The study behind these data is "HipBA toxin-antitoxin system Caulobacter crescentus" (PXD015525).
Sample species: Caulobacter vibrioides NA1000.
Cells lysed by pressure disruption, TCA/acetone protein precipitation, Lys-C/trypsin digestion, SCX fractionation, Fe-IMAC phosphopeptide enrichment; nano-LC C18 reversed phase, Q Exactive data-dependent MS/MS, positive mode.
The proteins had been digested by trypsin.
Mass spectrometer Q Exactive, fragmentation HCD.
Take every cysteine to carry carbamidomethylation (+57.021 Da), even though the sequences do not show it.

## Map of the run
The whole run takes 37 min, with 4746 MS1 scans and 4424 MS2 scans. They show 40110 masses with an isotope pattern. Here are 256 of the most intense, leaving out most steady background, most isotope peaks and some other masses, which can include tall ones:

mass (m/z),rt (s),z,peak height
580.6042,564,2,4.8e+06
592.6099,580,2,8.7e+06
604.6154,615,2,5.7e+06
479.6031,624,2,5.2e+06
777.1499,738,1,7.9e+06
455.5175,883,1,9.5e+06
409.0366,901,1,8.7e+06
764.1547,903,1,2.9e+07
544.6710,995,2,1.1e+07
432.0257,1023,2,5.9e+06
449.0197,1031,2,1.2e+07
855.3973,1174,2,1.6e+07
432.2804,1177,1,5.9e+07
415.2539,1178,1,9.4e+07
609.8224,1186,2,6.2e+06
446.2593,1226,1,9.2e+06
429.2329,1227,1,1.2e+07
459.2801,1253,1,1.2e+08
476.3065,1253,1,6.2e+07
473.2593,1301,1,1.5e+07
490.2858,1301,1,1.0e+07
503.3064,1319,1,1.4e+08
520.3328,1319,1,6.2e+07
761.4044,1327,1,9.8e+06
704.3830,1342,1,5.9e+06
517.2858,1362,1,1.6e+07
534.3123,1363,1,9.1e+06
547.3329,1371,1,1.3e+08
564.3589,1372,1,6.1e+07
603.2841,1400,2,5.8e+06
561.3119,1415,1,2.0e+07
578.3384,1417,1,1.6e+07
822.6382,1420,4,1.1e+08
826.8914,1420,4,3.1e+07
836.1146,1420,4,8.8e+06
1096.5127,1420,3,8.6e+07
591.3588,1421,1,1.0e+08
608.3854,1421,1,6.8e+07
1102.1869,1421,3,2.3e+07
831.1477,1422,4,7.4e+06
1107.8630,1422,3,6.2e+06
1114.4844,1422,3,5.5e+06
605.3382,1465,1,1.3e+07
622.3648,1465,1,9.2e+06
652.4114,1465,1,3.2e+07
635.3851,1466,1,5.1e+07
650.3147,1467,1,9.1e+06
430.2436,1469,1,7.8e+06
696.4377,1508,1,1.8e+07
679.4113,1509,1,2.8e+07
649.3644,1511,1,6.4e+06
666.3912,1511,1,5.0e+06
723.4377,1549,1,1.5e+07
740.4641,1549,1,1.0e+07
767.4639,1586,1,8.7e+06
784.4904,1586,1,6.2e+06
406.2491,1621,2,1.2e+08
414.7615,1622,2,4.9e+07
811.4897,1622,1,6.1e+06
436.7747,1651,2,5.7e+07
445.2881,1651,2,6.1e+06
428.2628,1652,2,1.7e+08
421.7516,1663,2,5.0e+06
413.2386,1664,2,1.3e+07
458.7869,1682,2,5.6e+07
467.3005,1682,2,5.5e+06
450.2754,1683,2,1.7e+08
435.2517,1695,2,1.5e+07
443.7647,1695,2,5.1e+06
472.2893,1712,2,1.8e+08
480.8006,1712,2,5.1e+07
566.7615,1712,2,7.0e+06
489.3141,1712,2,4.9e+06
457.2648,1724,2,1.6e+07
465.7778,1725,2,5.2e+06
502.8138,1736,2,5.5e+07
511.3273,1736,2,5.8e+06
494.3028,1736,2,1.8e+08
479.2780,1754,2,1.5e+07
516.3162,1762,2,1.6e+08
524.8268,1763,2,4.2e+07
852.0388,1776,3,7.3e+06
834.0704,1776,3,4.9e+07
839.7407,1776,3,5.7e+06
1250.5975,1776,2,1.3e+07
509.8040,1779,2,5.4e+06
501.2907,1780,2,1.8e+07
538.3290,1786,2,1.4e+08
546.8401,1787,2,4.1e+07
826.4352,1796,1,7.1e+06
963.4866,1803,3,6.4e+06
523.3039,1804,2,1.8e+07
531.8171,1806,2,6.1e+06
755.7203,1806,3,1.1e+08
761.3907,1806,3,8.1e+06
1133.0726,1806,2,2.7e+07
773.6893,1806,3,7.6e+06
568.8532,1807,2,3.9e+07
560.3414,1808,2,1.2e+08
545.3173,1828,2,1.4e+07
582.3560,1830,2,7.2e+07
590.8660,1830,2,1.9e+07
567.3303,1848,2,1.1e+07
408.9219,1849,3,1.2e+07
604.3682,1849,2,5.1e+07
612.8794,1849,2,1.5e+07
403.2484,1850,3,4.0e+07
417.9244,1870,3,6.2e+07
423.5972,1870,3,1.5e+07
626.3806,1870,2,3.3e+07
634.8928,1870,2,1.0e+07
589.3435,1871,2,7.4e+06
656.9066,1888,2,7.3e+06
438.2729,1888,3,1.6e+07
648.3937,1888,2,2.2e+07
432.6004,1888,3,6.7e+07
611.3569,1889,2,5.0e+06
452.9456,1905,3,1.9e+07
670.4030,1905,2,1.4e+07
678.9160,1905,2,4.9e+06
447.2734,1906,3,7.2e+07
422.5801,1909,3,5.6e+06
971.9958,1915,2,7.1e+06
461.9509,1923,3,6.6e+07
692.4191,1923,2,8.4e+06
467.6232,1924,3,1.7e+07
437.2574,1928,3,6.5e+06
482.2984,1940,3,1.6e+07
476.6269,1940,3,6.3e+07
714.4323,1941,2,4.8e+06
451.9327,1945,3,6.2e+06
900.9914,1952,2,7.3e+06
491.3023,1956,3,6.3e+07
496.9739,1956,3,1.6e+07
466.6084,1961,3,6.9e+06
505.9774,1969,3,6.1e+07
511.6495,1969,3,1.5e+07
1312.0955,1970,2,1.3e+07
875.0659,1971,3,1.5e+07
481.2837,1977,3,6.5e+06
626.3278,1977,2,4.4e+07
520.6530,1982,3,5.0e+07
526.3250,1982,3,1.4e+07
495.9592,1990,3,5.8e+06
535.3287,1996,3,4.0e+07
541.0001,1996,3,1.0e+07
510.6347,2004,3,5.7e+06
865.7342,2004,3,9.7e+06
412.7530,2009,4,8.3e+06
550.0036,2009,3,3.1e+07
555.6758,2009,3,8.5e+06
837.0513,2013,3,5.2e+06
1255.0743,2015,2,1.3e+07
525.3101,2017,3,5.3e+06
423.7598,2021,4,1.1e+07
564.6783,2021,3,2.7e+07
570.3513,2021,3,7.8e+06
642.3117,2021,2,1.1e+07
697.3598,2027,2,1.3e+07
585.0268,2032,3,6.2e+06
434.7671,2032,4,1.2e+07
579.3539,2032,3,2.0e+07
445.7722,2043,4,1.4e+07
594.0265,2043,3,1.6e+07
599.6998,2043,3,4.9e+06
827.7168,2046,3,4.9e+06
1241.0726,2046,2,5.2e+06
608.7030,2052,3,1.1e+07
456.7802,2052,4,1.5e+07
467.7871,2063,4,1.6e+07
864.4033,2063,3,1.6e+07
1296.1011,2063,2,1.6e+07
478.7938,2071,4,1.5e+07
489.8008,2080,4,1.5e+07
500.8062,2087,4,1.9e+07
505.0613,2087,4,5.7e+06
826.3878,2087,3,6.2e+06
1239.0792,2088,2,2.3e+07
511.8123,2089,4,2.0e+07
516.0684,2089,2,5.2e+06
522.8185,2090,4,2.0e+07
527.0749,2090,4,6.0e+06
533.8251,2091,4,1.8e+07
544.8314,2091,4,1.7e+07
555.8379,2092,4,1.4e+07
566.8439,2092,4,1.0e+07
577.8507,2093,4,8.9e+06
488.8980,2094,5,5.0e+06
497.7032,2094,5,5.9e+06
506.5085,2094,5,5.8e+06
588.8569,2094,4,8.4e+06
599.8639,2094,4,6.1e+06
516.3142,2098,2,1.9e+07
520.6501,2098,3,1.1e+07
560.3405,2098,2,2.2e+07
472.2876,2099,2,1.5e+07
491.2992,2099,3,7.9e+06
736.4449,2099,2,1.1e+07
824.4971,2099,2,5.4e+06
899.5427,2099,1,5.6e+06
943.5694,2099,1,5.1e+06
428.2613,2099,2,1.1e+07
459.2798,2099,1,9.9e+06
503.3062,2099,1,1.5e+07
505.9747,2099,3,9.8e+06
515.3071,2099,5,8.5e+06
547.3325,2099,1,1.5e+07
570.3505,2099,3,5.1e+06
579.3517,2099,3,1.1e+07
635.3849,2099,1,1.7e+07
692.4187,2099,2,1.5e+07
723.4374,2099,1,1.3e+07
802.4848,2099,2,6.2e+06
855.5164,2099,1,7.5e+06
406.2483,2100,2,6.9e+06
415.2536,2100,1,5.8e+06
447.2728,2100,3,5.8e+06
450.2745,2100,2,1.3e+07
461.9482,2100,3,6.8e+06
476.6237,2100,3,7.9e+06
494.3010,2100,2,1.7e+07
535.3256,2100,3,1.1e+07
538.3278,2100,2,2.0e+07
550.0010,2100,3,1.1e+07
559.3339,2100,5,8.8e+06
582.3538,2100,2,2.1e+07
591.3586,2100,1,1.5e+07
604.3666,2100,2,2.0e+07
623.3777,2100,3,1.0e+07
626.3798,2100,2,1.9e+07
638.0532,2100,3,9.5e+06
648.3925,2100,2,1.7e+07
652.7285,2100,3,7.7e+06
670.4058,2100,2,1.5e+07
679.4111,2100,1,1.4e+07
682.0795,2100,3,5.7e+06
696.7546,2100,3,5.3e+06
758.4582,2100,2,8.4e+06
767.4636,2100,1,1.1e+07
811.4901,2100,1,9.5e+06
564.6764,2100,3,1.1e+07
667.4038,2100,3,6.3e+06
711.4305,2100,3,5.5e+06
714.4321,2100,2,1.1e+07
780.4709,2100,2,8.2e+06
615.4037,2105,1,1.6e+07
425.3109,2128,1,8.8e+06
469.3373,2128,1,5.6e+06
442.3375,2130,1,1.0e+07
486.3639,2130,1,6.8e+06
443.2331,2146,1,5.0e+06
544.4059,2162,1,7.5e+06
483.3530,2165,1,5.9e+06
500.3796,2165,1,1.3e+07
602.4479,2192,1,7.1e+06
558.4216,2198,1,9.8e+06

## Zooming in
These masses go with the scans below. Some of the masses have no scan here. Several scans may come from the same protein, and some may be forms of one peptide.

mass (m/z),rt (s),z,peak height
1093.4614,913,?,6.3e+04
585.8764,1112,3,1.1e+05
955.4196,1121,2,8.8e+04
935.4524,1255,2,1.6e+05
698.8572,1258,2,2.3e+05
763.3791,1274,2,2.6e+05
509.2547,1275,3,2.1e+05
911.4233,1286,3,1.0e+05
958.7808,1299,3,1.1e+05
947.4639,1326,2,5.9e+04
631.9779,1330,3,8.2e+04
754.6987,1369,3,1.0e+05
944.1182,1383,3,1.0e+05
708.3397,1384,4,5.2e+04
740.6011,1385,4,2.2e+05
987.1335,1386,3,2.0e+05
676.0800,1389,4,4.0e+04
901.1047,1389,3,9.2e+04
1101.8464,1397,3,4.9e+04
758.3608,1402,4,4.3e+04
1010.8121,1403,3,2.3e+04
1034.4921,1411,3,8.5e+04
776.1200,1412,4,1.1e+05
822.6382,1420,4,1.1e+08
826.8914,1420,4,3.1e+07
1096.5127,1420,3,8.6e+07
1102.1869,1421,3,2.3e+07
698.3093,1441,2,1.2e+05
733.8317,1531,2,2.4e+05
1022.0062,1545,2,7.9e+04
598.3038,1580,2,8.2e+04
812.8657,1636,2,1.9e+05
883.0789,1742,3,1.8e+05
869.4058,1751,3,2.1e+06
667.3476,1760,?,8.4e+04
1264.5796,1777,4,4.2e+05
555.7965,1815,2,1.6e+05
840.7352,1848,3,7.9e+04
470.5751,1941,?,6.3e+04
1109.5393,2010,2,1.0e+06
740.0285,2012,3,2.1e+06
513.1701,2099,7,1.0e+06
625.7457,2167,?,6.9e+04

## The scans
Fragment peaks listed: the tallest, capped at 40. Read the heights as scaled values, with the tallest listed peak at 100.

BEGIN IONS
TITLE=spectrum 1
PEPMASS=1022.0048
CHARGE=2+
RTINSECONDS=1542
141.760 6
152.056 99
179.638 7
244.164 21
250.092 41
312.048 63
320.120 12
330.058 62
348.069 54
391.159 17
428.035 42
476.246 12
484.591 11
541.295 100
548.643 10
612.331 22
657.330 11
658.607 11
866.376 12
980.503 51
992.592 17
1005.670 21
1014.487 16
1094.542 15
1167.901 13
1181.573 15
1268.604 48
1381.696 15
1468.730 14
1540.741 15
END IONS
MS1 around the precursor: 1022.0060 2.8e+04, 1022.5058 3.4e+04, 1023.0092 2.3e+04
Identified fragments: 244.16 [y2] | 320.12 [b3] | 391.16 [b4] | 541.30 [y5] | 612.33 [y6] | 980.50 [y10] | 1094.54 [y11] | 1181.57 [y12] | 1268.60 [y13] | 1381.70 [y14] | 1468.73 [y15]
Likeliest peptide: GFDALASLSSNPEAAAPAEPK, 99%
Source protein: Small ribosomal subunit protein uS9 (rpsI, B8H554)

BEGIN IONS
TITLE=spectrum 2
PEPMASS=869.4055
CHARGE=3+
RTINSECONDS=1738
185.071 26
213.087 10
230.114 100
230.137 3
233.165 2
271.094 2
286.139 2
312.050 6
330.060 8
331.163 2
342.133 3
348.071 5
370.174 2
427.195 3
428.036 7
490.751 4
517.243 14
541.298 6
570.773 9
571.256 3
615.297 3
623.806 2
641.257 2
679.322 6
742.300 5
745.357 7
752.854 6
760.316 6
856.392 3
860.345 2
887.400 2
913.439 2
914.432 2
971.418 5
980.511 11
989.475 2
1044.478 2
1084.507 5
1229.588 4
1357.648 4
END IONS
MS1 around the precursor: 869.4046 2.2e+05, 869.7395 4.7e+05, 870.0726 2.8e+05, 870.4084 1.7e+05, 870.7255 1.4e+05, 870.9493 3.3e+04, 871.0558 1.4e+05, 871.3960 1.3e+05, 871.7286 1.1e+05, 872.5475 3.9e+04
Identified fragments: no assignments
Likeliest peptide: no confident match

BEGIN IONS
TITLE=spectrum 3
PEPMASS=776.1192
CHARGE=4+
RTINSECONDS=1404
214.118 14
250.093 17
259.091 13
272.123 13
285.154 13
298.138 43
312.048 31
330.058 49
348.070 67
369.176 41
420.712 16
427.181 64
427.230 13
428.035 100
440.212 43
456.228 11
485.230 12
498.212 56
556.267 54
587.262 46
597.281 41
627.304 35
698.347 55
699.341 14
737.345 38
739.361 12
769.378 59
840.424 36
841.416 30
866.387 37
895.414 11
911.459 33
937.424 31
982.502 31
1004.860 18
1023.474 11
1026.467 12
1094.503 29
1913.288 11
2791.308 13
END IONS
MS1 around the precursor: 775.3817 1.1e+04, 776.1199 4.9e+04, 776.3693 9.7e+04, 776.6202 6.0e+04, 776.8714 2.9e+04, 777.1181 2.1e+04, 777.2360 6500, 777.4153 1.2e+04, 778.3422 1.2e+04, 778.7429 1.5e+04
Identified fragments: 214.12 [b3] | 272.12 [y3-H2O] | 285.15 [b4] | 298.14 [EAP internal] | 369.18 [EAPA internal] | 427.18 [EEAP internal] | 440.21 [PAAEA internal] | 485.23 [b6] | 556.27 [b7] | 587.26 [y6] | 597.28 [PAVEEA internal] | 627.30 [b8] | 698.35 [b9] | 769.38 [b10] | 840.42 [b11] | 911.46 [b12] | 982.50 [b13] | 1026.47 [y11]
Likeliest peptide: AAAAEAAAAAAAAPAVEEAPAEEAPAAEAPAEEAA, 90%
Source protein: Small ribosomal subunit protein bS16 (rpsP, B8GVS9)

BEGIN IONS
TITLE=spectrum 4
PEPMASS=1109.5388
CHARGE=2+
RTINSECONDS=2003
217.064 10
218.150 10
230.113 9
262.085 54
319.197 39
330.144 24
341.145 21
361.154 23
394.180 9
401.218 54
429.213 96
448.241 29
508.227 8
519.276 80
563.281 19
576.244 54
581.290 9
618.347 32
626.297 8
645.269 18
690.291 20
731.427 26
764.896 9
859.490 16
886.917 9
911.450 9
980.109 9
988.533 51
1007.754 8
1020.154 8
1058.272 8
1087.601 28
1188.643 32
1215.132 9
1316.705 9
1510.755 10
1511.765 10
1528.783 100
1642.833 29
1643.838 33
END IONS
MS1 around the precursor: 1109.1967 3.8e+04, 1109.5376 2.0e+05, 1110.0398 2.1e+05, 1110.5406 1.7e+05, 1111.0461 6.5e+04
Identified fragments: 218.15 [y2] | 230.11 [QT internal] | 262.09 [M[+15.9949]N internal] | 319.20 [y3] | 330.14 [b3] | 341.15 [PDQ internal] | 361.15 [VM[+15.9949]N internal] | 394.18 [FVM[+15.9949] internal] | 401.22 [a4] | 429.21 [b4] | 448.24 [y4] | 519.28 [y5] | 576.24 [b5] | 618.35 [y6] | 626.30 [b6-CH4SO] | 690.29 [b6] | 731.43 [y7] | 764.90 [y14²⁺] | 859.49 [y8] | 886.92 [y16-NH3²⁺] | 988.53 [y9] | 1087.60 [y10] | 1188.64 [y11] | 1316.71 [y12] | 1510.76 [y14-H2O] | 1511.77 [y14-NH3] | 1528.78 [y14] | 1642.83 [y15] | 1643.84 [y15+i]
Likeliest peptide: [-17.0265]-QAFVM[+15.9949]NPDQTVEQLVAETAK, 99%
Source protein: Elongation factor Ts (tsf, B8GWS2)

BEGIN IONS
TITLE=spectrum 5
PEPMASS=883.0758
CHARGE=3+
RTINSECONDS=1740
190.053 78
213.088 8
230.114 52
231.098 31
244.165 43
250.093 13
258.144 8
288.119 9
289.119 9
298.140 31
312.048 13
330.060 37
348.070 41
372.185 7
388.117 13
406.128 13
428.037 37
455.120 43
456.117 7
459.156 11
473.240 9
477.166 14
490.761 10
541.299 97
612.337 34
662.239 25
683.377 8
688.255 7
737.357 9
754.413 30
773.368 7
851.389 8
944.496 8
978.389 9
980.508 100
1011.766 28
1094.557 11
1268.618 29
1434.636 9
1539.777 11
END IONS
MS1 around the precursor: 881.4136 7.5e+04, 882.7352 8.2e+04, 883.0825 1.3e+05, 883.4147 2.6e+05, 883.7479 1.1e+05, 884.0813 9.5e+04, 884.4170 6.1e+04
Against scan 1, this peptide measures about 604.21 Da heavier. Shared peaks include that scan's y2, y5, y6, y10, y11 and y13.
Identified fragments: 190.05 [b1] | 244.17 [y2] | 288.12 [TDA internal] | 298.14 [PEA internal] | 388.12 [b3-H2O] | 406.13 [b3] | 459.16 [b4-H2O] | 477.17 [b4] | 490.76 [y10²⁺] | 541.30 [y5] | 612.34 [y6] | 662.24 [b6] | 683.38 [y7] | 754.41 [y8] | 980.51 [y10] | 1094.56 [y11] | 1268.62 [y13] | 1539.78 [y16]
Likeliest peptide: [+42.0106]-M[+15.9949]TDAQGFDALASLSSNPEAAAPAEPK, 99%
Source protein: Small ribosomal subunit protein uS9 (rpsI, B8H554)

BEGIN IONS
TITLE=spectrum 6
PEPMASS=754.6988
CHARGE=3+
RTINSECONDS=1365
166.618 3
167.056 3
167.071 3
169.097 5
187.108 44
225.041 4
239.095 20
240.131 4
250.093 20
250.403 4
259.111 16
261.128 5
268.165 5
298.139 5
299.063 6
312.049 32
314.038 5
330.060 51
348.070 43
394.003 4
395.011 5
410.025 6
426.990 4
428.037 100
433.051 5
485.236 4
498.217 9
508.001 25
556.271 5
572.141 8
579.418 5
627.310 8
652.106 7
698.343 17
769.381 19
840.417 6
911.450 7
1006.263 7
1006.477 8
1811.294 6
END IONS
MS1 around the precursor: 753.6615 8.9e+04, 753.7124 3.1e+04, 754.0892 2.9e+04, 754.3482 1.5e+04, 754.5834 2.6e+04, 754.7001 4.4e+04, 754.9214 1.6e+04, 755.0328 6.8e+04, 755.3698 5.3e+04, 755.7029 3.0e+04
Compared with scan 3, the neutral mass is about 839.37 Da lighter. Shared peaks include that scan's b6, b7, b8, b9, b10, b11 and b12.
Identified fragments: 169.10 [y2-H2O] | 187.11 [y2] | 240.13 [y3-H2O] | 268.17 [PAV internal] | 298.14 [EAP internal] | 485.24 [b6] | 498.22 [y5-H2O] | 556.27 [b7] | 627.31 [b8] | 698.34 [b9] | 769.38 [b10] | 840.42 [b11] | 911.45 [b12]
Likeliest peptide: AAAAEAAAAAAAAPAVEEAPAEEAPA, 90%
Source protein: Small ribosomal subunit protein bS16 (rpsP, B8GVS9)

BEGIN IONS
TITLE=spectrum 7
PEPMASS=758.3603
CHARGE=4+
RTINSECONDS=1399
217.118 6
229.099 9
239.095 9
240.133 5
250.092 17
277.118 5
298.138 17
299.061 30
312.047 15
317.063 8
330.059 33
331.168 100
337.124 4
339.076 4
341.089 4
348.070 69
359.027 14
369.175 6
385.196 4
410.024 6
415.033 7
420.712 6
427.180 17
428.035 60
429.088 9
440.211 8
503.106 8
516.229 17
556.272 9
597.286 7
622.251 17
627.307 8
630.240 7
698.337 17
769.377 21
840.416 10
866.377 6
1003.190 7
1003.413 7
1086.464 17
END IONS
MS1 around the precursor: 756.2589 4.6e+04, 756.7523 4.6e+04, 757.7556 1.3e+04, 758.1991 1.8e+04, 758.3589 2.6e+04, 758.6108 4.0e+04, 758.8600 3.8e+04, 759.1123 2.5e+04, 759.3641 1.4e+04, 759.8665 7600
Compared with scan 3, the neutral mass is about 71.04 Da lighter. Recurring here: that scan's b7, b8, b9, b10 and b11. Moved by the same mass: that scan's y6 to 516.23 (y5 here).
Identified fragments: 516.23 [y5] | 556.27 [b7] | 627.31 [b8] | 698.34 [b9] | 769.38 [b10] | 840.42 [b11]
Likeliest peptide: AAAAEAAAAAAAAPAVEEAPAEEAPAAEAPAEEA, 60%; else none of these, 40%
Source protein: Small ribosomal subunit protein bS16 (rpsP, B8GVS9), if the peptide is right

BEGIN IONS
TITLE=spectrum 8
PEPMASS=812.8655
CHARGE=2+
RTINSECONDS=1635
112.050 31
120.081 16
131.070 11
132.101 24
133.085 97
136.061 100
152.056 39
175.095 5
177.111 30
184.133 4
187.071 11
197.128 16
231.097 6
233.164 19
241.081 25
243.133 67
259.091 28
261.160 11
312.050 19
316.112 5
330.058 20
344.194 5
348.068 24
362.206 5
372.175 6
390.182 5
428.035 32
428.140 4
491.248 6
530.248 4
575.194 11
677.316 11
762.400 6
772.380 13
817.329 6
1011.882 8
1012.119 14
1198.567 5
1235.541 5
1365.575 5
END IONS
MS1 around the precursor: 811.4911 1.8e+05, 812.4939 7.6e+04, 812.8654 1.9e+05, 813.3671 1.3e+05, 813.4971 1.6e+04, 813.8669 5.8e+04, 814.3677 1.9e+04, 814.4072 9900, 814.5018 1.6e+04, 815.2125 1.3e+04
Identified fragments: 120.08 [imm. F] | 132.10 [y1] | 233.16 [a2] | 243.13 [y2-H2O] | 261.16 [b2] | 316.11 [EEG internal] | 344.19 [b3-H2O] | 362.21 [b3] | 372.18 [y3-H2O] | 390.18 [y3] | 491.25 [b4] | 677.32 [b6] | 772.38 [b7-H2O] | 817.33 [y8-H2O] | 1235.54 [b12]
Likeliest peptide: FLTEEGLSDGGEEEL, 90%
Source protein: Transcriptional repressor NrdR (nrdR, B8H533)

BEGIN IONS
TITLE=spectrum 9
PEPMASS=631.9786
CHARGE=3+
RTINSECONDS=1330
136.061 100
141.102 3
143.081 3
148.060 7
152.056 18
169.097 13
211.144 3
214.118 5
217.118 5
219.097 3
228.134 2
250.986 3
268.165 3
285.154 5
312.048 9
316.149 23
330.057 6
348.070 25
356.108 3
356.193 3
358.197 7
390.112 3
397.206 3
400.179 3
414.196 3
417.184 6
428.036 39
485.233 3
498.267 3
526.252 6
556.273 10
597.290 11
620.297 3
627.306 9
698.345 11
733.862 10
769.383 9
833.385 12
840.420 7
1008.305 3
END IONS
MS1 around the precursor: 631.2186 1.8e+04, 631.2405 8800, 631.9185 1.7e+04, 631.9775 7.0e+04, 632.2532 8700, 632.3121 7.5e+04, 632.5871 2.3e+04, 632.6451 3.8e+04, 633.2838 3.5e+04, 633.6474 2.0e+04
Against scan 6, this peptide measures about 368.16 Da lighter. Shared peaks include that scan's b6, b7, b8, b9, b10 and b11.
Identified fragments: 143.08 [b2] | 148.06 [y1] | 214.12 [b3] | 219.10 [y2] | 268.17 [PAV internal] | 285.15 [b4] | 316.15 [y3] | 397.21 [PAVE internal] | 414.20 [b5] | 485.23 [b6] | 526.25 [PAVEE internal] | 556.27 [b7] | 597.29 [PAVEEA internal] | 627.31 [b8] | 698.35 [b9] | 769.38 [b10] | 840.42 [b11]
Likeliest peptide: AAAAEAAAAAAAAPAVEEAPAE, 99%
Source protein: Small ribosomal subunit protein bS16 (rpsP, B8GVS9)

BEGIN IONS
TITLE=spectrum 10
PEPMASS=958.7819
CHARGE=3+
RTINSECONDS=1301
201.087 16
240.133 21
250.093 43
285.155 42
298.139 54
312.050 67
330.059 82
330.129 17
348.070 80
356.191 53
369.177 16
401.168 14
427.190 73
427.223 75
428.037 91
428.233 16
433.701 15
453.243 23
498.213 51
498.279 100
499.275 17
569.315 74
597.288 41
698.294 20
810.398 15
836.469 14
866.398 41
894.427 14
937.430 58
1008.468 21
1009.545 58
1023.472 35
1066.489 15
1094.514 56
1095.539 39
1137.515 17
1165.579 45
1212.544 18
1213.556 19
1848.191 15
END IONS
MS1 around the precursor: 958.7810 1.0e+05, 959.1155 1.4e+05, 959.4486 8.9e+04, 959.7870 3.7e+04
Identified fragments: 240.13 [AAP internal] | 285.16 [b4] | 298.14 [EAP internal] | 330.13 [EEA internal] | 356.19 [b5] | 369.18 [EAPA internal] | 401.17 [AEEA internal] | 427.22 [b6] | 569.32 [b8] | 597.29 [PAVEEA internal] | 836.47 [b11] | 1165.58 [b14] | 1212.54 [y13] | 1213.56 [y13+i]
Likeliest peptide: AAAAAAAAPAVEEAPAEEAPAAEAPAEEAAEG, 60%; else none of these, 40%
Source protein: Small ribosomal subunit protein bS16 (rpsP, B8GVS9), if the peptide is right

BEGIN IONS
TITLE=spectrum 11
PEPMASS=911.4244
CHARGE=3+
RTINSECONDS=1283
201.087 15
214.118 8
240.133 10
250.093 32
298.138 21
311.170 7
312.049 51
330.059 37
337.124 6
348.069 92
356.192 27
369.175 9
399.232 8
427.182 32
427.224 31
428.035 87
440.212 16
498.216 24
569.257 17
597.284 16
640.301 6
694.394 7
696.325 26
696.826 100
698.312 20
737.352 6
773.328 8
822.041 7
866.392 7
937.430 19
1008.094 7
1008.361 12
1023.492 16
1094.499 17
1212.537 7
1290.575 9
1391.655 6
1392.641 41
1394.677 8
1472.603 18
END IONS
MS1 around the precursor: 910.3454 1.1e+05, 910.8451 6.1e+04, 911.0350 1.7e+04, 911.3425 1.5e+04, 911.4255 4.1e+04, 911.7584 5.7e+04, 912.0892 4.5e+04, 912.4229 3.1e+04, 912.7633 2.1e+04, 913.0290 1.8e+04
Identified fragments: 214.12 [b3] | 356.19 [b5] | 399.23 [a6] | 427.22 [b6] | 694.39 [b9] | 773.33 [y8] | 1023.49 [b12] | 1212.54 [y13]
Likeliest peptide: AAAAAAPAVEEAPAEEAPAAEAPAEEAAEG, 60%; else none of these, 40%
Source protein: Small ribosomal subunit protein bS16 (rpsP, B8GVS9), if the peptide is right

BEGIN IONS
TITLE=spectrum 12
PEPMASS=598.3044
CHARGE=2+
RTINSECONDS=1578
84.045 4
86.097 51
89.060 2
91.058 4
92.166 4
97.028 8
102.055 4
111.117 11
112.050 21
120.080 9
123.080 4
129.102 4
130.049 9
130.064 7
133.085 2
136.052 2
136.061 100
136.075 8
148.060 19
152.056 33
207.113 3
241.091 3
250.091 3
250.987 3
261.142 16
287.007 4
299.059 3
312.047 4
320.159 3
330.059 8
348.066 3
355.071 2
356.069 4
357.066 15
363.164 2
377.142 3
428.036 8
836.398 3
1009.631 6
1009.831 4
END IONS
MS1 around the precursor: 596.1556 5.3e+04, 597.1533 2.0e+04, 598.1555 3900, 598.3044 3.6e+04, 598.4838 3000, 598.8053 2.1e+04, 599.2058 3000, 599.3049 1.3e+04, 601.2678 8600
Identified fragments: 84.05 [imm. E-H2O] | 86.10 [imm. L/I] | 102.06 [imm. E] | 130.05 [y1-H2O] | 136.08 [imm. Y] | 148.06 [y1] | 207.11 [a2] | 261.14 [y2] | 320.16 [VGY internal] | 363.16 [b3] | 836.40 [b8]
Likeliest peptide: AYQGPVGYVIE, 90%
Source protein: Outer membrane pilus secretion channel CpaC (cpaC, A0A0H3CC36)

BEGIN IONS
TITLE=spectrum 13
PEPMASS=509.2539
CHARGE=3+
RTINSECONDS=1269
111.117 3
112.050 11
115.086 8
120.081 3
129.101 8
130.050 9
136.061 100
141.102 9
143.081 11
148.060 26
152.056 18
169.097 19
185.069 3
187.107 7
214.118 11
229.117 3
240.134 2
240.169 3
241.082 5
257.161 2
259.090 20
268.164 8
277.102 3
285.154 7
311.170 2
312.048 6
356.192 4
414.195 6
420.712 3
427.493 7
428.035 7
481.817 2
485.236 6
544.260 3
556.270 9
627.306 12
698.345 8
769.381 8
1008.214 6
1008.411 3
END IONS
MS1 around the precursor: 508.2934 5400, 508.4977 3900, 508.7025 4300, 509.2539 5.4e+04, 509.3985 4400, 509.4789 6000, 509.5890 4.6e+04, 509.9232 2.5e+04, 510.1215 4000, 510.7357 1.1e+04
Against scan 9, this peptide measures about 368.17 Da lighter. The peaks in common include that scan's b4, b5, b6, b7, b8, b9, b10 and y1.
Identified fragments: 115.09 [a2] | 130.05 [y1-H2O] | 143.08 [b2] | 148.06 [y1] | 214.12 [b3] | 240.13 [AAP internal] | 257.16 [a4] | 259.09 [y2-H2O] | 268.16 [PAV internal] | 277.10 [y2] | 285.15 [b4] | 311.17 [AAAP internal] | 414.20 [b5] | 485.24 [b6] | 544.26 [y5] | 556.27 [b7] | 627.31 [b8] | 698.35 [b9] | 769.38 [b10]
Likeliest peptide: AAAAEAAAAAAAAPAVEE, 99%
Source protein: Small ribosomal subunit protein bS16 (rpsP, B8GVS9)

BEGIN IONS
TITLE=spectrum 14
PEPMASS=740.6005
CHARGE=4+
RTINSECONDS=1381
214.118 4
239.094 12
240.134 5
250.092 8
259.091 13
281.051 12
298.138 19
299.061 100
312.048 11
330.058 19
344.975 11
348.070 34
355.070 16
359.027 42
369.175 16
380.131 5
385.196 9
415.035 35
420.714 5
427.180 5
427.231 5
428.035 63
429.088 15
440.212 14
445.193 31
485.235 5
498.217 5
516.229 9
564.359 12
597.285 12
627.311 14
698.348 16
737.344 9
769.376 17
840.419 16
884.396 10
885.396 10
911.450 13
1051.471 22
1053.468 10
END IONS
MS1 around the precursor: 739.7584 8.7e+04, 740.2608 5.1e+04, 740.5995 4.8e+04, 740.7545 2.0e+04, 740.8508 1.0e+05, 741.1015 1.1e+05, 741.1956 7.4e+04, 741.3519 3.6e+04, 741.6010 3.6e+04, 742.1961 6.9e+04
Compared with scan 3, the neutral mass is about 142.07 Da lighter. Shared peaks include scan 3's b3, b6, b8, b9, b10, b11 and b12. Shifted by that mass: scan 3's y6 to 445.19 (y4 here), y11 to 884.40 (y9 here).
Identified fragments: 214.12 [b3] | 240.13 [AAP internal] | 259.09 [y2-H2O] | 298.14 [EAP internal] | 369.18 [EAPA internal] | 427.18 [y4-H2O] | 440.21 [PAAEA internal] | 445.19 [y4] | 485.24 [b6] | 498.22 [y5-H2O] | 516.23 [y5] | 597.29 [PAVEEA internal] | 627.31 [b8] | 698.35 [b9] | 769.38 [b10] | 840.42 [b11] | 884.40 [y9] | 885.40 [y9+i] | 911.45 [b12]
Likeliest peptide: AAAAEAAAAAAAAPAVEEAPAEEAPAAEAPAEE, 90%
Source protein: Small ribosomal subunit protein bS16 (rpsP, B8GVS9)

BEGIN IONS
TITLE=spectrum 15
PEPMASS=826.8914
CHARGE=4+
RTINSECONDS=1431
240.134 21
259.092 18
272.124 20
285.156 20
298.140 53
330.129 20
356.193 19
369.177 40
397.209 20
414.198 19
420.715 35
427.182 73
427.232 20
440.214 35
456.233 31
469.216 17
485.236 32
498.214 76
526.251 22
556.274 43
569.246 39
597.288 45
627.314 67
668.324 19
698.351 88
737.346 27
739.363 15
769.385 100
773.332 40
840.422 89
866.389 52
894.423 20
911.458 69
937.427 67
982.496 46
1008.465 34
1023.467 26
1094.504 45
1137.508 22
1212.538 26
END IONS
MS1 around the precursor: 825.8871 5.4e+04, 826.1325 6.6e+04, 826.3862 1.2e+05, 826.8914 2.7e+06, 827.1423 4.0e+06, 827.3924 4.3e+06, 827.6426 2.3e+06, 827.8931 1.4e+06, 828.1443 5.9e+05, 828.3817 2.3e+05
Identified fragments: 240.13 [AAP internal] | 272.12 [AAE internal] | 285.16 [b4] | 298.14 [EAP internal] | 330.13 [EEA internal] | 369.18 [EAPA internal] | 397.21 [PAVE internal] | 414.20 [b5] | 427.18 [EEAP internal] | 440.21 [PAAEA internal] | 485.24 [b6] | 526.25 [PAVEE internal] | 556.27 [b7] | 597.29 [PAVEEA internal] | 627.31 [b8] | 698.35 [b9] | 769.39 [b10] | 840.42 [b11] | 911.46 [b12] | 982.50 [b13]
Likeliest peptide: AAAAEAAAAAAAAPAVEEAPAEEAPAAEAPAEEASEG with an M+1 precursor, 90%
Source protein: a variant or close relative of Small ribosomal subunit protein bS16 (rpsP, B8GVS9)

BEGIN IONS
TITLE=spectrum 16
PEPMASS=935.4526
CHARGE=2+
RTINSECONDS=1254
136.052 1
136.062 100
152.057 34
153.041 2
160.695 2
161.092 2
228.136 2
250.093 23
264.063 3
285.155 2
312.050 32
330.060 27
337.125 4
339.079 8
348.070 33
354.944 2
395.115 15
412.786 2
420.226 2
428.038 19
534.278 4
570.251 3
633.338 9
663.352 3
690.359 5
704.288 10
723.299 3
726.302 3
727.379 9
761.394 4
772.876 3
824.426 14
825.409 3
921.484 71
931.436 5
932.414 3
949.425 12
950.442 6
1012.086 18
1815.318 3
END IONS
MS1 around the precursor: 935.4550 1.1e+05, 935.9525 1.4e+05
Identified fragments: 161.09 [y2] | 228.14 [AGV internal] | 285.16 [GVQ internal] | 420.23 [PPPQ internal] | 704.29 [b7-H2O] | 727.38 [y9] | 824.43 [y10] | 921.48 [y11] | 949.43 [b9]
Likeliest peptide: EYSDAGVQVPPPQGGVGAAA, 60%; else none of these, 40%
Source protein: Transcriptional regulatory protein FlbD (flbD, P17899), if the peptide is right

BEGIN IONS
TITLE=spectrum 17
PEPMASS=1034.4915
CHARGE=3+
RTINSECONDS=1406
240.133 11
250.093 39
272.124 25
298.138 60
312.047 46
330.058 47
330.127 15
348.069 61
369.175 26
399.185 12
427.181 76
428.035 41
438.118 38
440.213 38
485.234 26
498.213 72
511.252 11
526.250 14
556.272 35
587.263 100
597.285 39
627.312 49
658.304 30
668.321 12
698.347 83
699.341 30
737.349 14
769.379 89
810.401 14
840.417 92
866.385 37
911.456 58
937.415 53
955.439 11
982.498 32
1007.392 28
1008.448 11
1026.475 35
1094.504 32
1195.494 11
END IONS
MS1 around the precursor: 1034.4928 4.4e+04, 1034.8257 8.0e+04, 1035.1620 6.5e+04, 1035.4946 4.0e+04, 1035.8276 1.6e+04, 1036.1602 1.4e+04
Same neutral mass as scan 3, in a different charge state and at about the same time. The peaks in common include that scan's b8, b9, b10, b11, b12, b13, y6 and y11.
Identified fragments: 240.13 [AAP internal] | 272.12 [y3-H2O] | 298.14 [EAP internal] | 330.13 [EEA internal] | 369.18 [EAPA internal] | 427.18 [EEAP internal] | 440.21 [PAAEA internal] | 485.23 [b6] | 526.25 [PAVEE internal] | 556.27 [b7] | 587.26 [y6] | 597.29 [PAVEEA internal] | 627.31 [b8] | 658.30 [y7] | 698.35 [b9] | 769.38 [b10] | 840.42 [b11] | 911.46 [b12] | 982.50 [b13] | 1026.48 [y11]
Likeliest peptide: AAAAEAAAAAAAAPAVEEAPAEEAPAAEAPAEEAA, 90%
Source protein: Small ribosomal subunit protein bS16 (rpsP, B8GVS9)

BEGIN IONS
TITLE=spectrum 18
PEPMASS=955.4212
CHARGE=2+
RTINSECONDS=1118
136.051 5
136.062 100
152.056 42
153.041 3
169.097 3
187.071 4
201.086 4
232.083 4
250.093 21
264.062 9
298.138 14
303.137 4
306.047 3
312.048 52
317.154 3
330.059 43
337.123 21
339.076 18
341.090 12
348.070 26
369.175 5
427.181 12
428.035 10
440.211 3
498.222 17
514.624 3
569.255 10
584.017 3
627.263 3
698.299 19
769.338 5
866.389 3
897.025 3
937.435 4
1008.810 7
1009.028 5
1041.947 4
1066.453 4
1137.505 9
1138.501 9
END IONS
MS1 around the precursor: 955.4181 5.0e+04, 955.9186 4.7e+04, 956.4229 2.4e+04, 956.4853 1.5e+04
Identified fragments: 187.07 [y2-H2O] | 201.09 [b2] | 298.14 [b3] | 369.18 [b4] | 498.22 [b5] | 627.26 [b6] | 698.30 [b7] | 866.39 [b9] | 937.44 [b10] | 1066.45 [b11] | 1137.51 [b12] | 1138.50 [b12+i]
Likeliest peptide: EAPAEEAPAAEAPAEEAAEG, 99%
Source protein: Small ribosomal subunit protein bS16 (rpsP, B8GVS9)

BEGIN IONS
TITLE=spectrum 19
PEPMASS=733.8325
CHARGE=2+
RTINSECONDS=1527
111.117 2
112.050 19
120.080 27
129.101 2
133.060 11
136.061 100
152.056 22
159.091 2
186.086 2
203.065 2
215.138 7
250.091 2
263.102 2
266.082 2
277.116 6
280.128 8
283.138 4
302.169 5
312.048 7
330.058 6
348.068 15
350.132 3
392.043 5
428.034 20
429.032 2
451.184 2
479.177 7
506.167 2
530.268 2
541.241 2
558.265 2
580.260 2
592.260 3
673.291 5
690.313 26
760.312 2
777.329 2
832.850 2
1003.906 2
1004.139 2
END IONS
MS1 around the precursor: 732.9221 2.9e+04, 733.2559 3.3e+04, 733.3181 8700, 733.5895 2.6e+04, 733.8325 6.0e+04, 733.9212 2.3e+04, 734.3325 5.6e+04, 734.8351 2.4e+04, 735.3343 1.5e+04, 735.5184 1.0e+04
Identified fragments: 120.08 [imm. F] | 133.06 [y1] | 203.07 [b2] | 263.10 [y2-NH3] | 280.13 [y2] | 283.14 [GQP internal] | 350.13 [b3] | 479.18 [b4] | 558.27 [PGQGAF internal] | 592.26 [b5] | 673.29 [y7-NH3] | 690.31 [y7] | 760.31 [b7-NH3] | 777.33 [b7]
Likeliest peptide: SDFELGQPGQGAFN, 99%
Source protein: Imidazolonepropionase related amidohydrolase (CCNA_02050, A0A0H3C824)

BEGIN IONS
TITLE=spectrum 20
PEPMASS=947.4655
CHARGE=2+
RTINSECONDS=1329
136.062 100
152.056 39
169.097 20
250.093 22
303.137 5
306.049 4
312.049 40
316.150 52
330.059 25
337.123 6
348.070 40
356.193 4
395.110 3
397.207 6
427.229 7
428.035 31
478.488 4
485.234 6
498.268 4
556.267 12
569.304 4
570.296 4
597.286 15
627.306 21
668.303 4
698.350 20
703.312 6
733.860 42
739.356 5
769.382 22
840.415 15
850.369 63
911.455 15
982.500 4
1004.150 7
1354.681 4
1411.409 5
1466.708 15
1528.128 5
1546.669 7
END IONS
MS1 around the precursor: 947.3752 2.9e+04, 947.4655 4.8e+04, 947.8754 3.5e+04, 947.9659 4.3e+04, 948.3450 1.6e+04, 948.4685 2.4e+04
The same neutral mass as scan 9, at another charge and at about the same time. Shared peaks include scan 9's b6, b7, b8, b9, b10, b11 and y3.
Identified fragments: 316.15 [y3] | 397.21 [PAVE internal] | 485.23 [b6] | 556.27 [b7] | 597.29 [PAVEEA internal] | 627.31 [b8] | 698.35 [b9] | 769.38 [b10] | 840.42 [b11] | 911.46 [b12] | 982.50 [b13]
Likeliest peptide: AAAAEAAAAAAAAPAVEEAPAE, 90%
Source protein: Small ribosomal subunit protein bS16 (rpsP, B8GVS9)

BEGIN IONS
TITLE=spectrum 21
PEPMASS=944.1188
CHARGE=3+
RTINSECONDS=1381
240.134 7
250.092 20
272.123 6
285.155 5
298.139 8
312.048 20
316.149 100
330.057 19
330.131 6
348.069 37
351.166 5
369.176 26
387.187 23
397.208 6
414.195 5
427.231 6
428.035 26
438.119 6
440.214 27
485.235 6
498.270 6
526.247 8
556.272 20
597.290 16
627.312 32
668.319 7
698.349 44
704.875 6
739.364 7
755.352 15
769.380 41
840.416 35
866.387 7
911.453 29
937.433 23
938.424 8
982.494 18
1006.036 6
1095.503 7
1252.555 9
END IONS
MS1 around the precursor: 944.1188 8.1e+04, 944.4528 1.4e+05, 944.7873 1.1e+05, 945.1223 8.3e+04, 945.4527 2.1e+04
Relative to scan 14, this peptide measures about 129.04 Da lighter. The two peak together, so the shorter may have broken off the longer in the ion source. Shared peaks include scan 14's b6, b8, b9, b10, b11 and b12. Moved by the same mass: that scan's y4 to 316.15 (y3 here), y5 to 387.19 (y4 here), y9 to 755.35 (y8 here).
Identified fragments: 240.13 [AAP internal] | 272.12 [AAE internal] | 285.16 [b4] | 298.14 [y3-H2O] | 316.15 [y3] | 330.13 [EEA internal] | 369.18 [y4-H2O] | 387.19 [y4] | 397.21 [PAVE internal] | 414.20 [b5] | 440.21 [PAAEA internal] | 485.24 [b6] | 526.25 [PAVEE internal] | 556.27 [b7] | 597.29 [PAVEEA internal] | 627.31 [b8] | 698.35 [b9] | 755.35 [y8] | 769.38 [b10] | 840.42 [b11] | 911.45 [b12] | 937.43 [y10-H2O] | 938.42 [precursor-NH3³⁺] | 982.49 [b13] | 1252.56 [y13]
Likeliest peptide: AAAAEAAAAAAAAPAVEEAPAEEAPAAEAPAE, 90%
Source protein: Small ribosomal subunit protein bS16 (rpsP, B8GVS9)

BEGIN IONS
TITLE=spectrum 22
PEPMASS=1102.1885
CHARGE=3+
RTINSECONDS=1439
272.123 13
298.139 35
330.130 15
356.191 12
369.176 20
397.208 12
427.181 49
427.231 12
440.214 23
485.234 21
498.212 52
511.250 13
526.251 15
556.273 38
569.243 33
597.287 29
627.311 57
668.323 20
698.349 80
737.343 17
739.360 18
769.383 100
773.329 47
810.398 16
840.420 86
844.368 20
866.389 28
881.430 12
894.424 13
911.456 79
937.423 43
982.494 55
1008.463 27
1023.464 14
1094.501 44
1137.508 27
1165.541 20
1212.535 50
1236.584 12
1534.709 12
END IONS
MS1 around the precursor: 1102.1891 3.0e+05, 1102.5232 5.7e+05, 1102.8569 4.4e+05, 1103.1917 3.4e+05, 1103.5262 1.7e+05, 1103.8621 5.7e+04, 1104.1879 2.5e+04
Identified fragments: 272.12 [AAE internal] | 298.14 [EAP internal] | 330.13 [EEA internal] | 369.18 [EAPA internal] | 397.21 [PAVE internal] | 427.18 [EEAP internal] | 440.21 [PAAEA internal] | 485.23 [b6] | 526.25 [PAVEE internal] | 556.27 [b7] | 597.29 [PAVEEA internal] | 627.31 [b8] | 698.35 [b9] | 769.38 [b10] | 840.42 [b11] | 911.46 [b12] | 982.49 [b13]
Likeliest peptide: AAAAEAAAAAAAAPAVEEAPAEEAPAAEAPAEEASEG with an M+1 precursor, 60%; else none of these, 40%
Source protein: a variant or close relative of Small ribosomal subunit protein bS16 (rpsP, B8GVS9), if the peptide is right

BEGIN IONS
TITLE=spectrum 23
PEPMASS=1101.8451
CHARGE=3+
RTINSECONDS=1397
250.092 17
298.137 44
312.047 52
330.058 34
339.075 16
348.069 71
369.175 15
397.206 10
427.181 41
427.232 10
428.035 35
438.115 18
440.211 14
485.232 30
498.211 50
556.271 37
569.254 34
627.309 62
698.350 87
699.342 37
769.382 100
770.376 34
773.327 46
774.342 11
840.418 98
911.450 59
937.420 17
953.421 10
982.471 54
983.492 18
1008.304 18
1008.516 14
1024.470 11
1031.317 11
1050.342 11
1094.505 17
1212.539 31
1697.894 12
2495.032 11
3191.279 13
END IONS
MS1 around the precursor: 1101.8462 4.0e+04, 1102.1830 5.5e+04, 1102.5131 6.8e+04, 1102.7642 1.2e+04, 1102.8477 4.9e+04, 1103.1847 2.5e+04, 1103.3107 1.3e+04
Relative to scan 14, the neutral mass is about 344.14 Da heavier. Shared peaks include that scan's b6, b8, b9, b10, b11 and b12.
Identified fragments: 298.14 [EAP internal] | 369.18 [EAPA internal] | 397.21 [PAVE internal] | 427.18 [EEAP internal] | 440.21 [PAAEA internal] | 485.23 [b6] | 556.27 [b7] | 627.31 [b8] | 698.35 [b9] | 769.38 [b10] | 840.42 [b11] | 911.45 [b12]
Likeliest peptide: AAAAEAAAAAAAAPAVEEAPAEEAPAAEAPAEEASEG, 60%; else none of these, 40%
Source protein: a variant or close relative of Small ribosomal subunit protein bS16 (rpsP, B8GVS9), if the peptide is right

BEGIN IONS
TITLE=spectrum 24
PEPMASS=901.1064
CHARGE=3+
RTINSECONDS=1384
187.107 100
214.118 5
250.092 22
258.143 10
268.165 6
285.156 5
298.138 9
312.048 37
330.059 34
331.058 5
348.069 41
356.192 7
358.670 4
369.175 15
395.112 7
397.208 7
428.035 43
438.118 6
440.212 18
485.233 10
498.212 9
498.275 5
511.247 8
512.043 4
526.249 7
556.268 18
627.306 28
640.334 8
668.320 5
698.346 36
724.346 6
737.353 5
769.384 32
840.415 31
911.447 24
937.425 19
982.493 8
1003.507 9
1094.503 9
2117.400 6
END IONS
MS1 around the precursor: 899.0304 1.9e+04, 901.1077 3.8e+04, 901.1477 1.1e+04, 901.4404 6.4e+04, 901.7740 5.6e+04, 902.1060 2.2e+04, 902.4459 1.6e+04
Compared with scan 21, this peptide measures about 129.04 Da lighter. Shared peaks include that scan's b6, b7, b8, b9, b10, b11, b12 and b13. Shifted by that mass: scan 21's y3 to 187.11 (y2 here), y4 to 258.14 (y3 here).
Identified fragments: 187.11 [y2] | 214.12 [b3] | 258.14 [y3] | 268.17 [PAV internal] | 285.16 [b4] | 298.14 [EAP internal] | 369.18 [y4-H2O] | 397.21 [PAVE internal] | 440.21 [y5-H2O] | 485.23 [b6] | 511.25 [y6-H2O] | 526.25 [PAVEE internal] | 556.27 [b7] | 627.31 [b8] | 698.35 [b9] | 769.38 [b10] | 840.42 [b11] | 911.45 [b12] | 937.43 [y10-H2O] | 982.49 [b13]
Likeliest peptide: AAAAEAAAAAAAAPAVEEAPAEEAPAAEAPA, 90%
Source protein: Small ribosomal subunit protein bS16 (rpsP, B8GVS9)

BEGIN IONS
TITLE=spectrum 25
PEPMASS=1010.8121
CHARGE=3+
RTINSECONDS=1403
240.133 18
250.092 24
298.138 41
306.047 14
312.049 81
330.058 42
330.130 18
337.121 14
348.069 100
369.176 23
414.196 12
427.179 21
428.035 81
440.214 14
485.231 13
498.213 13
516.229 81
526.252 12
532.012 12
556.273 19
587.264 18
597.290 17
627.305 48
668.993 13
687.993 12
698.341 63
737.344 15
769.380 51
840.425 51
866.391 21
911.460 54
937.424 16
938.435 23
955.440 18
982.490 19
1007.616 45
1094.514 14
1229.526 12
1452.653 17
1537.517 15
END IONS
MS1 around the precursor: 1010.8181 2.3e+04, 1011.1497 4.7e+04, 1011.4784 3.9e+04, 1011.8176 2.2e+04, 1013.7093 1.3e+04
Compared with scan 3, this peptide measures about 71.03 Da lighter. The peaks in common include scan 3's b6, b7, b8, b9, b10, b11, b12 and b13. Moved by the same mass: scan 3's y6 to 516.23 (y5 here), y11 to 955.44 (y10 here).
Identified fragments: 240.13 [AAP internal] | 298.14 [EAP internal] | 330.13 [y3-H2O] | 369.18 [EAPA internal] | 414.20 [b5] | 427.18 [EEAP internal] | 440.21 [PAAEA internal] | 485.23 [b6] | 498.21 [y5-H2O] | 516.23 [y5] | 526.25 [PAVEE internal] | 556.27 [b7] | 587.26 [y6] | 627.31 [b8] | 698.34 [b9] | 769.38 [b10] | 840.43 [b11] | 911.46 [b12] | 937.42 [y10-H2O] | 955.44 [y10] | 982.49 [b13] | 1452.65 [y15]
Likeliest peptide: AAAAEAAAAAAAAPAVEEAPAEEAPAAEAPAEEA, 90%
Source protein: Small ribosomal subunit protein bS16 (rpsP, B8GVS9)

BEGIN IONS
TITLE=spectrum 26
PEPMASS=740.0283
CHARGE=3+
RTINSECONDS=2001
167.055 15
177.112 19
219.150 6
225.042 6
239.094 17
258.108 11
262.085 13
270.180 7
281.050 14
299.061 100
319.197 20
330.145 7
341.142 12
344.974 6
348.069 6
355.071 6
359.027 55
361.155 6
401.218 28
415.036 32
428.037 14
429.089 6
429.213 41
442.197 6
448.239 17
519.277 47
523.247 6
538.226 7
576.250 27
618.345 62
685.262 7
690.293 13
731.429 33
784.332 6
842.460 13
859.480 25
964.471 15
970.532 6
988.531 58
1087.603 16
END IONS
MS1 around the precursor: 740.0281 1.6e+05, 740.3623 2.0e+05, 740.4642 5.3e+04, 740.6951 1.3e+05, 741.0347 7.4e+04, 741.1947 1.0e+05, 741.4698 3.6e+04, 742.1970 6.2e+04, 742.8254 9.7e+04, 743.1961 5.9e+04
Same neutral mass as scan 4, in a different charge state and at about the same time. Shared peaks include that scan's y3, y4, y5, y6, y7, y8, y9 and y10.
Identified fragments: 258.11 [EQ internal] | 262.09 [M[+15.9949]N internal] | 319.20 [y3] | 330.15 [b3] | 341.14 [PDQ internal] | 361.16 [VM[+15.9949]N internal] | 401.22 [a4] | 429.21 [b4] | 448.24 [y4] | 519.28 [y5] | 576.25 [b5] | 618.35 [y6] | 690.29 [b6] | 731.43 [y7] | 842.46 [y8-NH3] | 859.48 [y8] | 988.53 [y9] | 1087.60 [y10]
Likeliest peptide: [-17.0265]-QAFVM[+15.9949]NPDQTVEQLVAETAK, 99%
Source protein: Elongation factor Ts (tsf, B8GWS2)

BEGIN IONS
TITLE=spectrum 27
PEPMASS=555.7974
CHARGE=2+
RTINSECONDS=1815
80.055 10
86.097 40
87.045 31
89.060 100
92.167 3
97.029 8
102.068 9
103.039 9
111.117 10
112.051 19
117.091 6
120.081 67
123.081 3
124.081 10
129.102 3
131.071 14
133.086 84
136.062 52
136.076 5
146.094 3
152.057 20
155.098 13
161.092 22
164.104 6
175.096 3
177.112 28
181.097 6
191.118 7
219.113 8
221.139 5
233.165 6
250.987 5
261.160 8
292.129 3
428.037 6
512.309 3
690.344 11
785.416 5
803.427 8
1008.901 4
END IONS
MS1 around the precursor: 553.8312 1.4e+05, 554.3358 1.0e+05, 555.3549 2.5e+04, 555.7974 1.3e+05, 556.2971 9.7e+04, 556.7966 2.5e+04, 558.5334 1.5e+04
Identified fragments: 86.10 [imm. L/I] | 120.08 [imm. F] | 136.08 [imm. Y] | 161.09 [y2] | 292.13 [b2] | 690.34 [b6] | 785.42 [b7-H2O] | 803.43 [b7]
Likeliest peptide: YQSPTILFAA, 65%; else none of these, 35%
Source protein: TonB-dependent receptor (CCNA_00210, A0A0H3C4Q2), if the peptide is right

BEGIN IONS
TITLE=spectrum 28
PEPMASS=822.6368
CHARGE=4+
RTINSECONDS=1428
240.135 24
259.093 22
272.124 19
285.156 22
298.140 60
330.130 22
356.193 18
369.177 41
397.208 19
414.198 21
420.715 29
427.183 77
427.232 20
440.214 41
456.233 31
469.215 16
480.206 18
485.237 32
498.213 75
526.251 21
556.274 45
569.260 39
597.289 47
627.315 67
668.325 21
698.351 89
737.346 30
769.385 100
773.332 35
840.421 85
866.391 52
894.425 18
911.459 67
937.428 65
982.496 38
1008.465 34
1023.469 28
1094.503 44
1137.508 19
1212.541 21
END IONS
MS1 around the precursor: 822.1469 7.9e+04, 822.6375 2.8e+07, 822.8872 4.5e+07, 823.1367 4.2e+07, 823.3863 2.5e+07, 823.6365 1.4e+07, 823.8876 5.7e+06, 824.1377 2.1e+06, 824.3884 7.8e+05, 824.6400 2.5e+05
Compared with scan 17, the neutral mass is about 186.07 Da heavier. Recurring here: that scan's b6, b7, b8, b9, b10, b11, b12 and b13. Moved by the same mass: that scan's y6 to 773.33 (y8 here), y11 to 1212.54 (y13 here).
Identified fragments: 240.14 [AAP internal] | 272.12 [AAE internal] | 285.16 [b4] | 298.14 [EAP internal] | 330.13 [EEA internal] | 369.18 [EAPA internal] | 397.21 [PAVE internal] | 414.20 [b5] | 427.18 [EEAP internal] | 440.21 [PAAEA internal] | 485.24 [b6] | 526.25 [PAVEE internal] | 556.27 [b7] | 569.26 [PAEEAA internal] | 597.29 [PAVEEA internal] | 627.32 [b8] | 698.35 [b9] | 769.39 [b10] | 773.33 [y8] | 840.42 [b11] | 911.46 [b12] | 982.50 [b13] | 1212.54 [y13]
Likeliest peptide: AAAAEAAAAAAAAPAVEEAPAEEAPAAEAPAEEAAEG, 90%
Source protein: Small ribosomal subunit protein bS16 (rpsP, B8GVS9)

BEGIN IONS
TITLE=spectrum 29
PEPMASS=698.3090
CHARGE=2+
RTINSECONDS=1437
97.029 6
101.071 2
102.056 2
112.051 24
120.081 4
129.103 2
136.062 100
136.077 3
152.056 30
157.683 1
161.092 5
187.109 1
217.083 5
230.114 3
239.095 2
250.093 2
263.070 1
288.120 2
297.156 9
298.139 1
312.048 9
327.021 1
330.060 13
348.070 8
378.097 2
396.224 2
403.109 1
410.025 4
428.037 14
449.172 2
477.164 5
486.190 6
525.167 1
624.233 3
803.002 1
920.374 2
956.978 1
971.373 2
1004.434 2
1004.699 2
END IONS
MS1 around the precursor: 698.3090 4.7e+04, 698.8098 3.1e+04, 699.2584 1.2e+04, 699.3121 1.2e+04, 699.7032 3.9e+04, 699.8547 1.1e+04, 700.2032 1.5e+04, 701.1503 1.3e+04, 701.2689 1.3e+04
Identified fragments: 101.07 [imm. Q] | 102.06 [imm. E] | 120.08 [imm. F] | 161.09 [y2] | 263.07 [b2] | 378.10 [b3] | 449.17 [a4] | 477.16 [b4] | 624.23 [b5] | 920.37 [b8]
Likeliest peptide: M[+15.9949]DDVFPAQVSEAA, 90%
Source protein: Chemotaxis protein cheW (CCNA_00803, A0A0H3C4M8)

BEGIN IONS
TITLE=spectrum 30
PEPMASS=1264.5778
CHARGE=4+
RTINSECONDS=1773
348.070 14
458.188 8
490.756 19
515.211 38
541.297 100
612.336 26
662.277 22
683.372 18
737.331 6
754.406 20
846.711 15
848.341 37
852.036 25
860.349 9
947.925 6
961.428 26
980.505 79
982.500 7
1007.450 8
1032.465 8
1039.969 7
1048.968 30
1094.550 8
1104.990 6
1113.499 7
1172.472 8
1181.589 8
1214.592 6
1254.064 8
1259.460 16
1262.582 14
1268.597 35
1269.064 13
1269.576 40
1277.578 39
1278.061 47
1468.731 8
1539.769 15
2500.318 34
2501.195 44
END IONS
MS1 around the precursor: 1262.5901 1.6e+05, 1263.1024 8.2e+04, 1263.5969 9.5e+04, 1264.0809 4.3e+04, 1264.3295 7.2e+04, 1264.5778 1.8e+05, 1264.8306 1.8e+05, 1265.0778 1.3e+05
Identified fragments: no assignments
Likeliest peptide: no peptide assigned

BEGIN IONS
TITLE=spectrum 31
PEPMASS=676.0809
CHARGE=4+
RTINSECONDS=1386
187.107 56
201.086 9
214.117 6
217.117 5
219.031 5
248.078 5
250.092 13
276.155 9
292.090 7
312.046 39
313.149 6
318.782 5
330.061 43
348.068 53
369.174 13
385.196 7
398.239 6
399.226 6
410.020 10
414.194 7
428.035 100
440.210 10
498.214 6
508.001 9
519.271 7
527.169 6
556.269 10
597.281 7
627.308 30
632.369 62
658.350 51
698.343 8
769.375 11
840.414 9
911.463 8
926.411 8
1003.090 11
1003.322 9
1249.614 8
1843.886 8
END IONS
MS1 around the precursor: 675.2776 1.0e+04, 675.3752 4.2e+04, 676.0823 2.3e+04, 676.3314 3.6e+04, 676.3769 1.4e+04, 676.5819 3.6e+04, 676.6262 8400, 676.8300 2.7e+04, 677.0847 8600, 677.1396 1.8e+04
The same neutral mass as scan 24, in a different charge state and at about the same time. Recurring here: that scan's b3, b7, b8, b9, b10, b11, b12 and y2.
Identified fragments: 187.11 [y2] | 214.12 [b3] | 369.17 [y4-H2O] | 414.19 [b5] | 440.21 [y5-H2O] | 498.21 [PAEEA internal] | 556.27 [b7] | 597.28 [PAVEEA internal] | 627.31 [b8] | 698.34 [b9] | 769.38 [b10] | 840.41 [b11] | 911.46 [b12] | 1843.89 [y20-H2O]
Likeliest peptide: AAAAEAAAAAAAAPAVEEAPAEEAPAAEAPA, 90%
Source protein: Small ribosomal subunit protein bS16 (rpsP, B8GVS9)

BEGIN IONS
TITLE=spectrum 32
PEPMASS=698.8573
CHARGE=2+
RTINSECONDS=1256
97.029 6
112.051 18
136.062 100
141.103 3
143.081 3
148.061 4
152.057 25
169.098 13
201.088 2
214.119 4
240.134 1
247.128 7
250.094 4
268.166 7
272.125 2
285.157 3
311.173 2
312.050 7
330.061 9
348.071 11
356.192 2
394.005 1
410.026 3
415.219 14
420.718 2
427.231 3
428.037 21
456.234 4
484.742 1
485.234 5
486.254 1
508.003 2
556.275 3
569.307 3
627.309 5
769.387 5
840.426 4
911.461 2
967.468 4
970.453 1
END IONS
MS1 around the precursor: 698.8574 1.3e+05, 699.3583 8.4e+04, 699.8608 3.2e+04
Compared with scan 13, this peptide measures about 129.04 Da lighter. Shared peaks include scan 13's b2, b3, b4, b6, b7, b8, b10 and y1. Shifted by that mass: scan 13's y5 to 415.22 (y4 here).
Identified fragments: 143.08 [b2] | 148.06 [y1] | 214.12 [b3] | 247.13 [y2] | 285.16 [b4] | 415.22 [y4] | 485.23 [b6] | 486.25 [y5] | 556.28 [b7] | 627.31 [b8] | 769.39 [b10] | 840.43 [b11] | 911.46 [b12]
Likeliest peptide: AAAAEAAAAAAAAPAVE, 99%
Source protein: Small ribosomal subunit protein bS16 (rpsP, B8GVS9)

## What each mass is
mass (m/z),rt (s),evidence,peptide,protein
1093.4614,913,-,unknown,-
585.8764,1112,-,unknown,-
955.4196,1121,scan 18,EAPAEEAPAAEAPAEEAAEG,rpsP
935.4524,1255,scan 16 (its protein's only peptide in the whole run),EYSDAGVQVPPPQGGVGAAA (uncertain),"flbD, if the peptide is right (rests on one peptide)"
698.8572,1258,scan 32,AAAAEAAAAAAAAPAVE,rpsP
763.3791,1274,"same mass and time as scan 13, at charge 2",AAAAEAAAAAAAAPAVEE,rpsP
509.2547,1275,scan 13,AAAAEAAAAAAAAPAVEE,rpsP
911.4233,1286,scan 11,AAAAAAPAVEEAPAEEAPAAEAPAEEAAEG (uncertain),"rpsP, if the peptide is right"
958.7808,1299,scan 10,AAAAAAAAPAVEEAPAEEAPAAEAPAEEAAEG (uncertain),"rpsP, if the peptide is right"
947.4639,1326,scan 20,AAAAEAAAAAAAAPAVEEAPAE,rpsP
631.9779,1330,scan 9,AAAAEAAAAAAAAPAVEEAPAE,rpsP
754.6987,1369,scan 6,AAAAEAAAAAAAAPAVEEAPAEEAPA,rpsP
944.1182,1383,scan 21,AAAAEAAAAAAAAPAVEEAPAEEAPAAEAPAE,rpsP
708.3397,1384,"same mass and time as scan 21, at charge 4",AAAAEAAAAAAAAPAVEEAPAEEAPAAEAPAE,rpsP
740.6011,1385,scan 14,AAAAEAAAAAAAAPAVEEAPAEEAPAAEAPAEE,rpsP
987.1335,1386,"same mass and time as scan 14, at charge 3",AAAAEAAAAAAAAPAVEEAPAEEAPAAEAPAEE,rpsP
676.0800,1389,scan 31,AAAAEAAAAAAAAPAVEEAPAEEAPAAEAPA,rpsP
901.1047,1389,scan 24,AAAAEAAAAAAAAPAVEEAPAEEAPAAEAPA,rpsP
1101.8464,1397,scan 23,AAAAEAAAAAAAAPAVEEAPAEEAPAAEAPAEEASEG (uncertain),"a variant or close relative of rpsP, if the peptide is right"
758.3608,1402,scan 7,AAAAEAAAAAAAAPAVEEAPAEEAPAAEAPAEEA (uncertain),"rpsP, if the peptide is right"
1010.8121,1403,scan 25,AAAAEAAAAAAAAPAVEEAPAEEAPAAEAPAEEA,rpsP
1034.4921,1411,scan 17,AAAAEAAAAAAAAPAVEEAPAEEAPAAEAPAEEAA,rpsP
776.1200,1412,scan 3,AAAAEAAAAAAAAPAVEEAPAEEAPAAEAPAEEAA,rpsP
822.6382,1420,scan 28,AAAAEAAAAAAAAPAVEEAPAEEAPAAEAPAEEAAEG,rpsP
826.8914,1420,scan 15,AAAAEAAAAAAAAPAVEEAPAEEAPAAEAPAEEASEG with an M+1 precursor,a variant or close relative of rpsP
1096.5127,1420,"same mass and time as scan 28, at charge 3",AAAAEAAAAAAAAPAVEEAPAEEAPAAEAPAEEAAEG,rpsP
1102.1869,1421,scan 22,AAAAEAAAAAAAAPAVEEAPAEEAPAAEAPAEEASEG with an M+1 precursor (uncertain),"a variant or close relative of rpsP, if the peptide is right"
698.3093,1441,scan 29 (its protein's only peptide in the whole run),M[+15.9949]DDVFPAQVSEAA,Chemotaxis protein cheW (A0A0H3C4M8) (rests on one peptide)
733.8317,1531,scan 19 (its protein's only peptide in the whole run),SDFELGQPGQGAFN,Imidazolonepropionase related amidohydrolase (A0A0H3C824) (rests on one peptide)
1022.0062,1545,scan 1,GFDALASLSSNPEAAAPAEPK,rpsI
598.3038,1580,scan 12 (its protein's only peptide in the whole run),AYQGPVGYVIE,cpaC (rests on one peptide)
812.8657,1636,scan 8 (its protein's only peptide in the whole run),FLTEEGLSDGGEEEL,nrdR (rests on one peptide)
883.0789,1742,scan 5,[+42.0106]-M[+15.9949]TDAQGFDALASLSSNPEAAAPAEPK,rpsI
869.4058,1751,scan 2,unknown,-
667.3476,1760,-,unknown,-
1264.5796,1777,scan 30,unknown,-
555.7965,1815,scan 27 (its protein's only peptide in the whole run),YQSPTILFAA (uncertain),"TonB-dependent receptor (A0A0H3C4Q2), if the peptide is right (rests on one peptide)"
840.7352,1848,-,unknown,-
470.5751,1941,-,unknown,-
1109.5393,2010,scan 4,[-17.0265]-QAFVM[+15.9949]NPDQTVEQLVAETAK,tsf
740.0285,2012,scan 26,[-17.0265]-QAFVM[+15.9949]NPDQTVEQLVAETAK,tsf
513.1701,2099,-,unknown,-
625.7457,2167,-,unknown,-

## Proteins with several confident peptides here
- Scans 1 and 5: 2 peptides of Small ribosomal subunit protein uS9 (rpsI, B8H554). These scans cover residues 1-26 of its 157 residues.
- Scans 3, 6, 9, 13, 14, 15, 17, 18, 20, 21, 24, 25, 28, 31 and 32: 12 peptides of Small ribosomal subunit protein bS16 (rpsP, B8GVS9) or of its close relatives. Scans 7, 10, 11, 22 and 23 may belong here too.